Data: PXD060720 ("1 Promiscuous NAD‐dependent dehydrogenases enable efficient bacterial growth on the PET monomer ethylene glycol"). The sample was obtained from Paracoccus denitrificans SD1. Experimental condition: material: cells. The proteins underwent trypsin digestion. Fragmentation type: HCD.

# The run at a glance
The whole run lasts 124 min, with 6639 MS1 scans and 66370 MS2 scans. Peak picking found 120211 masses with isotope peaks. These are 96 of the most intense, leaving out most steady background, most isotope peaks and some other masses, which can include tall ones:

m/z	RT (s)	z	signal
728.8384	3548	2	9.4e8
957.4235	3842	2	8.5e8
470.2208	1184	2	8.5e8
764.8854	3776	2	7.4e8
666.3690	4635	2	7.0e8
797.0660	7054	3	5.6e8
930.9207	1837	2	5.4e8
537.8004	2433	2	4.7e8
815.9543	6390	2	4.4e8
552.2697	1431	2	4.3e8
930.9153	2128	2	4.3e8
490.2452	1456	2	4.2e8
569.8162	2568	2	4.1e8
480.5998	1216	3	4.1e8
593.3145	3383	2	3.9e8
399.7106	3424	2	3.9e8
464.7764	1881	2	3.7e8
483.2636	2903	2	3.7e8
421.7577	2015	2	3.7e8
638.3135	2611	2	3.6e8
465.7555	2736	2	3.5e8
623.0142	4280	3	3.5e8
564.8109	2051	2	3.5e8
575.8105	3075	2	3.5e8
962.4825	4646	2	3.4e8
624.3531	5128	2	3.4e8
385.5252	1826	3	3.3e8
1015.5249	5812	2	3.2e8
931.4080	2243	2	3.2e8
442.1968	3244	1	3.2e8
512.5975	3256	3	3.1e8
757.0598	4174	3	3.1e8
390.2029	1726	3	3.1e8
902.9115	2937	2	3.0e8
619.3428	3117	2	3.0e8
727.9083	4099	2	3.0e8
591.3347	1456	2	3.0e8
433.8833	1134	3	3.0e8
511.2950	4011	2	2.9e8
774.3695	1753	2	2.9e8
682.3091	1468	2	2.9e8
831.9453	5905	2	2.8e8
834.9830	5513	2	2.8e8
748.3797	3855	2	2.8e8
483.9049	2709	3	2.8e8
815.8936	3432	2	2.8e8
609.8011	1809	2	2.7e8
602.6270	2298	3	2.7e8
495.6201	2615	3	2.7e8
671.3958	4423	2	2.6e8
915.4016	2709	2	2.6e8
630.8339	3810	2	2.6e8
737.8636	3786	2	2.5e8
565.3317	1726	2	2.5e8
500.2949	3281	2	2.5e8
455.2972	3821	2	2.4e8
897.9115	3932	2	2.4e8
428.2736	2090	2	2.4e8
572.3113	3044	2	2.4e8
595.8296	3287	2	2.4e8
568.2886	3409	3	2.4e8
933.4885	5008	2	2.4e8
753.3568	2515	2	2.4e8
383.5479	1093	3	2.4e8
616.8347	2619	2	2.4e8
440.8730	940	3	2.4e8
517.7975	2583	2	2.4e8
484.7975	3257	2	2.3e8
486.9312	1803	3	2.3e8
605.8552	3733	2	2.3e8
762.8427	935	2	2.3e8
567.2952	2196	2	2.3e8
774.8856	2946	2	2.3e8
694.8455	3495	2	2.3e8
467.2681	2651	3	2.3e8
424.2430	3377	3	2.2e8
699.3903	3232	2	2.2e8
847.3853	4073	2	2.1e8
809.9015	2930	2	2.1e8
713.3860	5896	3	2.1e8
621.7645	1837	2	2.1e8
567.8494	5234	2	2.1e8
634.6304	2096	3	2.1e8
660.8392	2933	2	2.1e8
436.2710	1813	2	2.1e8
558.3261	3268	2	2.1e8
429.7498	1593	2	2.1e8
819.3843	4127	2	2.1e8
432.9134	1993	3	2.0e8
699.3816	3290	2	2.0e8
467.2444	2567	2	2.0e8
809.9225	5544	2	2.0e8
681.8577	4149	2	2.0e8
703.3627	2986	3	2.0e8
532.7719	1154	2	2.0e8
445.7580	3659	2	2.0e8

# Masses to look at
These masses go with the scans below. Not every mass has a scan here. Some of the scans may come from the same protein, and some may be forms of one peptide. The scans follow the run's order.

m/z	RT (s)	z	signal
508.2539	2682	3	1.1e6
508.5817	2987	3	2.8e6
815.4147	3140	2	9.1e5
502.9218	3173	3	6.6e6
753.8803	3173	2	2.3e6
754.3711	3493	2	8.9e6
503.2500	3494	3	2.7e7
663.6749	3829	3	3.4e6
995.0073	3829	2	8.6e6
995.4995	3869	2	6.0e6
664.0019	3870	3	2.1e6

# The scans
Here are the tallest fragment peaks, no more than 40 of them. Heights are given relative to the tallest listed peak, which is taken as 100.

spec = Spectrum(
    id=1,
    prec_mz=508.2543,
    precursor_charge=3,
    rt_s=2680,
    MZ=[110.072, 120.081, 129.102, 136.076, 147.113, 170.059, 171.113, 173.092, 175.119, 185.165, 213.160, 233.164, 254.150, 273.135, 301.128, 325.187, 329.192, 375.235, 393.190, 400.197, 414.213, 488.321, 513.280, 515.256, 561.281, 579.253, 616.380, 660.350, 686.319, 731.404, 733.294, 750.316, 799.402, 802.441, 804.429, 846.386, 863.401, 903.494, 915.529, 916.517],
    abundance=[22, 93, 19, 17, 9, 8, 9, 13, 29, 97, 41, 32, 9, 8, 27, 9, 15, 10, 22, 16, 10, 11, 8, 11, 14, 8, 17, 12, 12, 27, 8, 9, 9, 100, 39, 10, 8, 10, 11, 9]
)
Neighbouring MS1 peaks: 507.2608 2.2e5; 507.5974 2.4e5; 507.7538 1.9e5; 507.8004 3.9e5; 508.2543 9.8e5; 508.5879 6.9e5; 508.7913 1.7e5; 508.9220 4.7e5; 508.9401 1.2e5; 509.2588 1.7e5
Peptide candidates:
#1 FLYHVLGNGEAM(+15.99)R [almost certain, 99%]
Source protein: ErfK/YbiS/YcfS/YnhG family protein (Pden_0807, A1B075)
Annotated peaks: imm(F) at 120.081, a_2 at 233.164, y_1 at 175.119, imm(H) at 110.072, y_3 at 393.190, imm(Y) at 136.076, YHV internal at 400.197, y_3-CH4SO at 329.192, b_4 at 561.281, y_7-CH4SO at 686.319, b_5 at 660.350, y_5-CH4SO at 515.256, LYH internal at 414.213, y_7 at 750.316, y_8-CH4SO at 799.402, y_7-NH3 at 733.294, y_8 at 863.401, LYHV internal at 513.280, y_5 at 579.253

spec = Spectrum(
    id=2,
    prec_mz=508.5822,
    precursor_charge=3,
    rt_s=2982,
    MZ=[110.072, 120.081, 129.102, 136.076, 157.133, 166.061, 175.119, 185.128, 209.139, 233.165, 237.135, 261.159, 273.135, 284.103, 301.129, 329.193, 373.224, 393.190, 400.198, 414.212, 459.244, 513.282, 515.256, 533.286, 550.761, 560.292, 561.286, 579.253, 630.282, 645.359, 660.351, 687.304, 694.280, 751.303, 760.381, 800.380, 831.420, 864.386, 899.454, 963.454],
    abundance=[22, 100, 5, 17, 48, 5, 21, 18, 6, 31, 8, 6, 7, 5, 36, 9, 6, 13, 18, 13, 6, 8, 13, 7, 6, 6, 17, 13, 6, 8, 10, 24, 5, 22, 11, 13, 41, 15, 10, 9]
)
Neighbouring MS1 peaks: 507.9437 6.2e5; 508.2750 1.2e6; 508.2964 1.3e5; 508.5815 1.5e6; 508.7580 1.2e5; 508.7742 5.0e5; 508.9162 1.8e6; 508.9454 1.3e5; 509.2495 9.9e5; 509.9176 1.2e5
Compared with scan 1, this peptide measures about 0.98 Da heavier. Recurring here: that scan's b_4, b_5, y_1, y_3 and y_5. Shifted by that mass: scan 1's y_7 to 751.303, y_8 to 864.386.
Peptide candidates:
#1 FLYHVLGN(+0.98)GEAM(+15.99)R [almost certain, 99%]
Source protein: ErfK/YbiS/YcfS/YnhG family protein (Pden_0807, A1B075)
Annotated peaks: imm(F) at 120.081, YH internal at 301.129, a_2 at 233.165, y_7-CH4SO at 687.304, imm(H) at 110.072, y_7 at 751.303, y_1 at 175.119, YHV internal at 400.198, imm(Y) at 136.076, b_4 at 561.286, y_8 at 864.386, y_5-CH4SO at 515.256, y_5 at 579.253, y_3 at 393.190, LYH internal at 414.212, b_5 at 660.351, y_9-CH4SO at 899.454, y_3-CH4SO at 329.193, y_9 at 963.454, HV internal at 237.135, LYHV internal at 513.282, YH-CO internal at 273.135, a_4 at 533.286, y_6-CH4SO at 630.282, b_2 at 261.159, y_10^2 at 550.761, HV-CO internal at 209.139, y_6 at 694.280

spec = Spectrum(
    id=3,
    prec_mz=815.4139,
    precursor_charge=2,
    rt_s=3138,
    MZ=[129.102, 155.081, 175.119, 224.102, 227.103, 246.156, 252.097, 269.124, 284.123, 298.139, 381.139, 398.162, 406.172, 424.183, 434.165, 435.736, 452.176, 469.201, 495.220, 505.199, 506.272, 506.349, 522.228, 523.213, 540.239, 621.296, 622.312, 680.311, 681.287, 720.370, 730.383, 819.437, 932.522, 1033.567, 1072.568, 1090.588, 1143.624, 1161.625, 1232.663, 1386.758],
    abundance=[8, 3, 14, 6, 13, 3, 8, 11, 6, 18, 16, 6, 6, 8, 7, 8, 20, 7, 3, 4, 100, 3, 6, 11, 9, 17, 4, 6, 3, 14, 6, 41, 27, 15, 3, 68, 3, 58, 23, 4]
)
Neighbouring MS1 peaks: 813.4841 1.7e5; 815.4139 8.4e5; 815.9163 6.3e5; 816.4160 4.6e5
Peptide candidates:
#1 NGPEAAGTIVVDPYAR [almost certain, 99%]
Source protein: ErfK/YbiS/YcfS/YnhG family protein (Pden_0807, A1B075)
Annotated peaks: y_4 at 506.272, y_10 at 1090.588, y_11 at 1161.625, y_7 at 819.437, y_8 at 932.522, y_12 at 1232.663, b_5-NH3 at 452.176, PEA internal at 298.139, y_5 at 621.296, b_4-NH3 at 381.139, y_9 at 1033.567, y_1 at 175.119, y_6 at 720.370, PE internal at 227.103, b_6-NH3 at 523.213, b_3 at 269.124, b_6 at 540.239, b_3-NH3 at 252.097, b_5 at 469.201, b_6-H2O at 522.228, GPE internal at 284.123, y_2 at 246.156, y_11-H2O at 1143.624, b_8-NH3 at 681.287, GP internal at 155.081

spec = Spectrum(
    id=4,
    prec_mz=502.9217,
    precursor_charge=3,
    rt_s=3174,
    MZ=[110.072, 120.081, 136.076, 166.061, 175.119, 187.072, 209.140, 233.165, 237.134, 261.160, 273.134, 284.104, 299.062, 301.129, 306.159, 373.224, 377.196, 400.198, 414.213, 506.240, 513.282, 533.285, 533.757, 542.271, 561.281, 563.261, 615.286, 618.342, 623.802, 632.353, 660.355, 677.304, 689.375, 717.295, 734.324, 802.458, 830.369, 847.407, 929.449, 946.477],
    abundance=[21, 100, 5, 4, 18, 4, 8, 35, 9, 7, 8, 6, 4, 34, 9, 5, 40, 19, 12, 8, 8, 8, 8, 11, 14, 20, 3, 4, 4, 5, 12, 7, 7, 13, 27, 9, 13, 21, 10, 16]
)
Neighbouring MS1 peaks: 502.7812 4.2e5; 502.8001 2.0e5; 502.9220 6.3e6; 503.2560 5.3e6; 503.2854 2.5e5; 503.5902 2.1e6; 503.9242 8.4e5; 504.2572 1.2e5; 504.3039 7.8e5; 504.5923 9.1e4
Relative to scan 1, the neutral mass is about 16.00 Da lighter. The peaks in common include scan 1's b_4, b_5 and y_1. Moved by the same mass: that scan's y_3 to 377.196, y_5 to 563.261, y_7 to 734.324, y_8 to 847.407.
Peptide candidates:
#1 FLYHVLGNGEAMR [almost certain, 99%]
Source protein: ErfK/YbiS/YcfS/YnhG family protein (Pden_0807, A1B075)
Annotated peaks: imm(F) at 120.081, y_3 at 377.196, a_2 at 233.165, YH internal at 301.129, y_7 at 734.324, imm(H) at 110.072, y_8 at 847.407, y_5 at 563.261, YHV internal at 400.198, y_1 at 175.119, y_9 at 946.477, b_4 at 561.281, y_7-NH3 at 717.295, LYH internal at 414.213, b_5 at 660.355, y_10^2 at 542.271, y_9-NH3 at 929.449, y_2 at 306.159, HV internal at 237.134, YH-CO internal at 273.134, y_4 at 506.240, LYHV internal at 513.282, a_4 at 533.285, y_10-NH3^2 at 533.757, HV-CO internal at 209.140, b_2 at 261.160, y_6 at 677.304, imm(Y) at 136.076, a_5 at 632.353, y_11^2 at 623.802, GE internal at 187.072, y_11-NH3^2 at 615.286

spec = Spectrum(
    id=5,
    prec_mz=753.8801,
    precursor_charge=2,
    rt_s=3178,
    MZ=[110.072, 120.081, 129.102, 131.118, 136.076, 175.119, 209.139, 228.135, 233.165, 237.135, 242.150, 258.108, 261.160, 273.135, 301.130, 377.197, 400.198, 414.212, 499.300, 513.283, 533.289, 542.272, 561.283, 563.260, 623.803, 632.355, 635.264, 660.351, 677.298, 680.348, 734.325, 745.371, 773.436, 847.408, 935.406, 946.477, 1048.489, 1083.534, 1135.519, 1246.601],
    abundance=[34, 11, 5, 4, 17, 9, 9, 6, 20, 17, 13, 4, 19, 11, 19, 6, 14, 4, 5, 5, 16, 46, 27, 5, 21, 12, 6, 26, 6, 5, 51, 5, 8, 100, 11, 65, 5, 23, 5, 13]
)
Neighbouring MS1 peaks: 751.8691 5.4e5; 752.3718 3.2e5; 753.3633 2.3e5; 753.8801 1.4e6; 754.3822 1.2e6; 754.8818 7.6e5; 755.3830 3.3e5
Same neutral mass as scan 4, at another charge and at about the same time. Recurring here: that scan's y_3, y_5, y_6, y_7, y_8, y_9, y_10^2 and y_11^2.
Peptide candidates:
#1 FLYHVLGNGEAMR [almost certain, 99%]
Source protein: ErfK/YbiS/YcfS/YnhG family protein (Pden_0807, A1B075)
Annotated peaks: y_8 at 847.408, y_9 at 946.477, y_7 at 734.325, y_10^2 at 542.272, imm(H) at 110.072, b_4 at 561.283, b_5 at 660.351, y_10 at 1083.534, y_11^2 at 623.803, a_2 at 233.165, YH internal at 301.130, b_2 at 261.160, HV internal at 237.135, imm(Y) at 136.076, a_4 at 533.289, YHV internal at 400.198, y_11 at 1246.601, a_5 at 632.355, imm(F) at 120.081, YH-CO internal at 273.135, y_1 at 175.119, HV-CO internal at 209.139, b_6 at 773.436, y_3 at 377.197, y_6 at 677.298, y_5 at 563.260, y_12^2 at 680.348, prec-NH3^2 at 745.371, LYHV internal at 513.283, GEA internal at 258.108, LYH internal at 414.212

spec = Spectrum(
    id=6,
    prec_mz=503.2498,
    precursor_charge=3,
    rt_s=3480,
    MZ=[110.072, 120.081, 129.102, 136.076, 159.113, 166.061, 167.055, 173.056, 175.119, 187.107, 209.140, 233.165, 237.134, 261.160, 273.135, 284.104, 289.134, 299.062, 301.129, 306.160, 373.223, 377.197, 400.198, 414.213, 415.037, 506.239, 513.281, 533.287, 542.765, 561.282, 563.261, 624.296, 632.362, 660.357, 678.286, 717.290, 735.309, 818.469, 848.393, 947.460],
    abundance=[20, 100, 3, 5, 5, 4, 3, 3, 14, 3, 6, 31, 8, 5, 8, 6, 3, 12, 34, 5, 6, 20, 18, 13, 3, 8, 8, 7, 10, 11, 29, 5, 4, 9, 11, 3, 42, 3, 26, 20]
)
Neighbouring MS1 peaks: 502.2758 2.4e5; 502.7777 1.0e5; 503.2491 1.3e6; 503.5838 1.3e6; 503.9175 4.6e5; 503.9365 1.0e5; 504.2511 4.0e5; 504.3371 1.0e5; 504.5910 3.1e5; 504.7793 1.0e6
Relative to scan 5, the neutral mass is about 0.98 Da heavier. Shared peaks include that scan's b_2, b_4, b_5, y_1, y_3 and y_5. Moved by the same mass, divided by the ion's charge: scan 5's y_6 to 678.286, y_7 to 735.309, y_8 to 848.393, y_9 to 947.460, y_10^2 to 542.765.
Peptide candidates:
#1 FLYHVLGN(+0.98)GEAMR [almost certain, 99%]
Source protein: ErfK/YbiS/YcfS/YnhG family protein (Pden_0807, A1B075)
Annotated peaks: imm(F) at 120.081, y_7 at 735.309, YH internal at 301.129, a_2 at 233.165, y_5 at 563.261, y_8 at 848.393, y_3 at 377.197, imm(H) at 110.072, y_9 at 947.460, YHV internal at 400.198, y_1 at 175.119, LYH internal at 414.213, b_4 at 561.282, y_6 at 678.286, y_10^2 at 542.765, b_5 at 660.357, LYHV internal at 513.281, YH-CO internal at 273.135, HV internal at 237.134, y_4 at 506.239, a_4 at 533.287, HV-CO internal at 209.140, imm(Y) at 136.076, b_2 at 261.160, y_2 at 306.160, y_11^2 at 624.296, GN(+0.98) internal at 173.056, y_2-NH3 at 289.134

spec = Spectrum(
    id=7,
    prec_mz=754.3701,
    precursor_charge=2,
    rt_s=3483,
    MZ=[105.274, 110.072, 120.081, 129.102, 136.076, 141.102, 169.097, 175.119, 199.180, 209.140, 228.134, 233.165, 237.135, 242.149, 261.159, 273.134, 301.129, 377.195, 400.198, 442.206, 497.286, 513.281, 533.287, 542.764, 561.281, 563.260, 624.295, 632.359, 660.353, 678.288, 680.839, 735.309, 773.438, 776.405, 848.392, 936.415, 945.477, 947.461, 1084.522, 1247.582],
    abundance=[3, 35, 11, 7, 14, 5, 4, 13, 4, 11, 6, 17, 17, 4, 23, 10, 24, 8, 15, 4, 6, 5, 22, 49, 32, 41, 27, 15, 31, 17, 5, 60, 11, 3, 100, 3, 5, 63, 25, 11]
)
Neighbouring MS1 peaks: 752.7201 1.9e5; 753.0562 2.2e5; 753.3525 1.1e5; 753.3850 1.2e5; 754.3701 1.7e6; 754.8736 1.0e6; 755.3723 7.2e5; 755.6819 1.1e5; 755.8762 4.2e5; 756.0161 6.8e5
The same neutral mass as scan 6, at another charge and at about the same time. Recurring here: that scan's y_3, y_5, y_6, y_7, y_8, y_9, y_10^2 and y_11^2.
Peptide candidates:
#1 FLYHVLGN(+0.98)GEAMR [almost certain, 99%]
Source protein: ErfK/YbiS/YcfS/YnhG family protein (Pden_0807, A1B075)
Annotated peaks: y_8 at 848.392, y_9 at 947.461, y_7 at 735.309, y_10^2 at 542.764, y_5 at 563.260, imm(H) at 110.072, b_4 at 561.281, b_5 at 660.353, y_11^2 at 624.295, y_10 at 1084.522, YH internal at 301.129, b_2 at 261.159, a_4 at 533.287, a_2 at 233.165, y_6 at 678.288, HV internal at 237.135, YHV internal at 400.198, a_5 at 632.359, imm(Y) at 136.076, y_1 at 175.119, HV-CO internal at 209.140, b_6 at 773.438, imm(F) at 120.081, y_11 at 1247.582, YH-CO internal at 273.134, y_3 at 377.195, LYHV internal at 513.281, b_8 at 945.477, y_12^2 at 680.839

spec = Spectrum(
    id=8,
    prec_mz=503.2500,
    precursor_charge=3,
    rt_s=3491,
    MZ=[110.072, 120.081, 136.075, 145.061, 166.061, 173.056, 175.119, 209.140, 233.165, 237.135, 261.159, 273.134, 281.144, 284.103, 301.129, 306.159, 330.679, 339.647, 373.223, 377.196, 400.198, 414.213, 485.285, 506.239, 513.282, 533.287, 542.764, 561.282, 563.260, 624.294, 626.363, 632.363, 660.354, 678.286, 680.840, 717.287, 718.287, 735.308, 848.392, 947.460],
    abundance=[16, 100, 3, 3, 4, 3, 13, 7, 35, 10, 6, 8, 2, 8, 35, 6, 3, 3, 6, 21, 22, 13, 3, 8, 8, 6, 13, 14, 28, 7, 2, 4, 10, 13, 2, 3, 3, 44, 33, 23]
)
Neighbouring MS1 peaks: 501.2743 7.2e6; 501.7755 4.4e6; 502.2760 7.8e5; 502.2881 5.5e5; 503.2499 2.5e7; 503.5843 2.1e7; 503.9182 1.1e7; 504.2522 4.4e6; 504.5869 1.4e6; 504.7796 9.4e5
Same precursor as scan 6 and at about the same time. Shared peaks include that scan's y_4, y_5, y_6, y_7, y_8, y_9, y_10^2 and y_11^2.
Peptide candidates:
#1 FLYHVLGN(+0.98)GEAMR [almost certain, 99%]
Source protein: ErfK/YbiS/YcfS/YnhG family protein (Pden_0807, A1B075)
Annotated peaks: imm(F) at 120.081, y_7 at 735.308, a_2 at 233.165, YH internal at 301.129, y_8 at 848.392, y_5 at 563.260, y_9 at 947.460, YHV internal at 400.198, y_3 at 377.196, imm(H) at 110.072, b_4 at 561.282, y_10^2 at 542.764, LYH internal at 414.213, y_1 at 175.119, y_6 at 678.286, b_5 at 660.354, HV internal at 237.135, y_4 at 506.239, LYHV internal at 513.282, YH-CO internal at 273.134, HV-CO internal at 209.140, y_11^2 at 624.294, b_2 at 261.159, a_4 at 533.287, y_2 at 306.159, GN(+0.98) internal at 173.056, y_7-NH3 at 718.287, y_6^2 at 339.647, imm(Y) at 136.075, b_5^2 at 330.679, GN(+0.98)-CO internal at 145.061, b_4^2 at 281.144, y_12^2 at 680.840

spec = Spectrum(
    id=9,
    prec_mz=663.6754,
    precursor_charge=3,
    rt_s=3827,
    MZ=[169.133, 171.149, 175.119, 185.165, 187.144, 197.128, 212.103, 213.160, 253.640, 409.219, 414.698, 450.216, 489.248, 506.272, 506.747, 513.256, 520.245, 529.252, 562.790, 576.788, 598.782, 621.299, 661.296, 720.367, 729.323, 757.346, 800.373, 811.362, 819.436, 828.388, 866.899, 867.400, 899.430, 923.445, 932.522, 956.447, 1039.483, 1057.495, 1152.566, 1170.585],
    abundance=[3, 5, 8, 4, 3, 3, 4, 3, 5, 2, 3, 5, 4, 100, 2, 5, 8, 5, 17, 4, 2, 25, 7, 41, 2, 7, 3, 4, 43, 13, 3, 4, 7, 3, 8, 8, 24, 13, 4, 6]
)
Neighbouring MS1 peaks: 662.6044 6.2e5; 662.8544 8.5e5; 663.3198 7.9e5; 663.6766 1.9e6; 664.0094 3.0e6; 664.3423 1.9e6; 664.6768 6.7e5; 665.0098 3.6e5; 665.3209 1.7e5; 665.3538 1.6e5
Relative to scan 3, the neutral mass is about 359.19 Da heavier. Recurring here: scan 3's y_1, y_4, y_5, y_6, y_7 and y_8. Shifted by that mass: that scan's b_5 to 828.388 (b_8 here), b_6 to 899.430 (b_9 here).
Peptide candidates:
#1 VPYNGPEAAGTIVVDPYAR [almost certain, 98%]
Source protein: ErfK/YbiS/YcfS/YnhG family protein (Pden_0807, A1B075)
Annotated peaks: y_4 at 506.272, y_7 at 819.436, y_6 at 720.367, y_5 at 621.299, b_11-H2O at 1039.483, b_11 at 1057.495, b_8 at 828.388, y_1 at 175.119, b_10 at 956.447, y_8 at 932.522, b_7 at 757.346, b_9 at 899.430, b_12 at 1170.585, y_4^2 at 253.640, b_12-H2O at 1152.566, y_4-NH3 at 489.248, IV-CO internal at 185.165, b_8-NH3 at 811.362, IV internal at 213.160, a_2 at 169.133, b_2 at 197.128, y_3 at 409.219

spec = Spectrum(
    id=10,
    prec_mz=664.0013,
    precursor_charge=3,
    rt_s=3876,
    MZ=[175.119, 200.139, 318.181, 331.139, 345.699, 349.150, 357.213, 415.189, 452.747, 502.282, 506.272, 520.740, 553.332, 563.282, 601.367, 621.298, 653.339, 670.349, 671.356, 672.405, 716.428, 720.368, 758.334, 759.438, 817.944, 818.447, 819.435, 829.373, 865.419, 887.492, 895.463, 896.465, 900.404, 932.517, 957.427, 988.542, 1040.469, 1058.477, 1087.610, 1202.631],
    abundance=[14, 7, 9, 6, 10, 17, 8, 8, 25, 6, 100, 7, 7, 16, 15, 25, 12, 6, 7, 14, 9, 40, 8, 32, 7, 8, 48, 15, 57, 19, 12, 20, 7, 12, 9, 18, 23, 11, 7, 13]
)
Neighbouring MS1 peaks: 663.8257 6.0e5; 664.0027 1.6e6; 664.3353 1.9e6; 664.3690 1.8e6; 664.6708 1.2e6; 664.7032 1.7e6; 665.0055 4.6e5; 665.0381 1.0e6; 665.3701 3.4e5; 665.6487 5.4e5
Against scan 9, the neutral mass is about 0.98 Da heavier. Shared peaks include scan 9's y_1, y_4, y_5, y_6, y_7 and y_8. Shifted by that mass: that scan's b_7 to 758.334, b_8 to 829.373, b_9 to 900.404, b_10 to 957.427, b_11 to 1058.477.
Peptide candidates:
#1 VPYN(+0.98)GPEAAGTIVVDPYAR [highly likely, 90%]
Source protein: ErfK/YbiS/YcfS/YnhG family protein (Pden_0807, A1B075)
Annotated peaks: y_4 at 506.272, y_7 at 819.435, y_6 at 720.368, y_5 at 621.298, b_11-H2O at 1040.469, b_8 at 829.373, y_1 at 175.119, y_8 at 932.517, b_11 at 1058.477, b_10 at 957.427, b_7 at 758.334, b_9 at 900.404

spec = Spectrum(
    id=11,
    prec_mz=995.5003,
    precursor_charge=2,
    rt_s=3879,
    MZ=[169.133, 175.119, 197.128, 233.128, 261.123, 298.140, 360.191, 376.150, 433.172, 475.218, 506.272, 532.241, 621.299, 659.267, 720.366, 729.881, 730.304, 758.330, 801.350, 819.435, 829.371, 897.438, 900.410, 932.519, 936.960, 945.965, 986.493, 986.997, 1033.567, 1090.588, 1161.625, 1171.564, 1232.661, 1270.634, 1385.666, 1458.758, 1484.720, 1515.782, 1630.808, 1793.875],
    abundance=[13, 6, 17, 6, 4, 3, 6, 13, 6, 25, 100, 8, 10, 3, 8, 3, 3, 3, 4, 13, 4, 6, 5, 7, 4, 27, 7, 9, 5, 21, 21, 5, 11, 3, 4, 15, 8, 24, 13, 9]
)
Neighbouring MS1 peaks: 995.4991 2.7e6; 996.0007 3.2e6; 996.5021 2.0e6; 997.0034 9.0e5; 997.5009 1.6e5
Same neutral mass as scan 10, in a different charge state and at about the same time. The peaks in common include scan 10's b_8, b_9, y_1, y_4, y_5, y_6, y_7 and y_8.
Peptide candidates:
#1 VPYN(+0.98)GPEAAGTIVVDPYAR [almost certain, 99%]
Source protein: ErfK/YbiS/YcfS/YnhG family protein (Pden_0807, A1B075)
Annotated peaks: y_4 at 506.272, y_18^2 at 945.965, b_4 at 475.218, y_15 at 1515.782, y_10 at 1090.588, y_11 at 1161.625, b_2 at 197.128, y_14 at 1458.758, y_16 at 1630.808, a_2 at 169.133, PYN(+0.98) internal at 376.150, y_7 at 819.435, y_12 at 1232.661, y_5 at 621.299, y_17 at 1793.875, prec-H2O^2+i at 986.997, y_6 at 720.366, b_15 at 1484.720, b_5 at 532.241, y_8 at 932.519, prec-H2O^2 at 986.493, PYN(+0.98)G internal at 433.172, PY-CO internal at 233.128, y_1 at 175.119, y_17^2 at 897.438, b_3 at 360.191, y_9 at 1033.567, b_9 at 900.410, b_12 at 1171.564, PY internal at 261.123, y_18-H2O^2 at 936.960, b_8 at 829.371, PYN(+0.98)GPE internal at 659.267, b_13 at 1270.634, y_14^2 at 729.881, PEA internal at 298.140, b_7 at 758.330

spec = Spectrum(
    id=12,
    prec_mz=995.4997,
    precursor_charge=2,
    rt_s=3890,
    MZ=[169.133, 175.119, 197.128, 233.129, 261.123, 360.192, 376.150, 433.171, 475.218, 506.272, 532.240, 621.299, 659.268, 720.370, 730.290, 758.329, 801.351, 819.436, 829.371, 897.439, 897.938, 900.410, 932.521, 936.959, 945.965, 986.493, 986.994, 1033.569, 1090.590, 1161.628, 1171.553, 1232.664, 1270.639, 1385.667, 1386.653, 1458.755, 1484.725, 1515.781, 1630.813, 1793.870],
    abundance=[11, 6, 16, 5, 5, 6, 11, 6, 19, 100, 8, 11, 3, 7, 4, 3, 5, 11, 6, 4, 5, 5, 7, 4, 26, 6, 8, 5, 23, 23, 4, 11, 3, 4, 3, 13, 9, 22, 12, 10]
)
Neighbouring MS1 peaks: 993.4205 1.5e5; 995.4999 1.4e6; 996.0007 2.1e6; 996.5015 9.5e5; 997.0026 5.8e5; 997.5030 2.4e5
Same precursor as scan 11 and at about the same time. The peaks in common include that scan's y_11, y_12, y_14, y_15, y_16, y_17, y_17^2 and y_18^2.
Peptide candidates:
#1 VPYN(+0.98)GPEAAGTIVVDPYAR [almost certain, 99%]
Source protein: ErfK/YbiS/YcfS/YnhG family protein (Pden_0807, A1B075)
Annotated peaks: y_4 at 506.272, y_18^2 at 945.965, y_11 at 1161.628, y_10 at 1090.590, y_15 at 1515.781, b_4 at 475.218, b_2 at 197.128, y_14 at 1458.755, y_16 at 1630.813, y_7 at 819.436, PYN(+0.98) internal at 376.150, y_5 at 621.299, y_12 at 1232.664, a_2 at 169.133, y_17 at 1793.870, b_15 at 1484.725, prec-NH3^2 at 986.994, b_5 at 532.240, y_6 at 720.370, y_8 at 932.521, b_8 at 829.371, b_3 at 360.192, PYN(+0.98)G internal at 433.171, y_1 at 175.119, prec-H2O^2 at 986.493, PY-CO internal at 233.129, y_9 at 1033.569, y_17^2+i at 897.938, b_9 at 900.410, PY internal at 261.123, b_12 at 1171.553, y_17^2 at 897.439, y_18-H2O^2 at 936.959, b_13 at 1270.639, b_7 at 758.329, PYN(+0.98)GPE internal at 659.268

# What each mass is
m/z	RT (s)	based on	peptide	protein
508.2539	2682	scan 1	FLYHVLGNGEAM(+15.99)R	ErfK/YbiS/YcfS/YnhG family protein (A1B075)
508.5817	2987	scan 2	FLYHVLGN(+0.98)GEAM(+15.99)R	ErfK/YbiS/YcfS/YnhG family protein (A1B075)
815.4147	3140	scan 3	NGPEAAGTIVVDPYAR	ErfK/YbiS/YcfS/YnhG family protein (A1B075)
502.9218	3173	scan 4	FLYHVLGNGEAMR	ErfK/YbiS/YcfS/YnhG family protein (A1B075)
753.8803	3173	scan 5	FLYHVLGNGEAMR	ErfK/YbiS/YcfS/YnhG family protein (A1B075)
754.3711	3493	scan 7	FLYHVLGN(+0.98)GEAMR	ErfK/YbiS/YcfS/YnhG family protein (A1B075)
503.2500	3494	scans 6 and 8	FLYHVLGN(+0.98)GEAMR	ErfK/YbiS/YcfS/YnhG family protein (A1B075)
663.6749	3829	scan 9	VPYNGPEAAGTIVVDPYAR	ErfK/YbiS/YcfS/YnhG family protein (A1B075)
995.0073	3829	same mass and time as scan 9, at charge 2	VPYNGPEAAGTIVVDPYAR	ErfK/YbiS/YcfS/YnhG family protein (A1B075)
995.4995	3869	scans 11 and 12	VPYN(+0.98)GPEAAGTIVVDPYAR	ErfK/YbiS/YcfS/YnhG family protein (A1B075)
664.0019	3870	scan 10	VPYN(+0.98)GPEAAGTIVVDPYAR	ErfK/YbiS/YcfS/YnhG family protein (A1B075)

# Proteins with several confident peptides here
- Scans 1, 2, 3, 4, 5, 6, 7, 8, 9, 10, 11 and 12: 3 peptides of ErfK/YbiS/YcfS/YnhG family protein (Pden_0807, A1B075). These scans cover residues 66-97 of its 248 residues.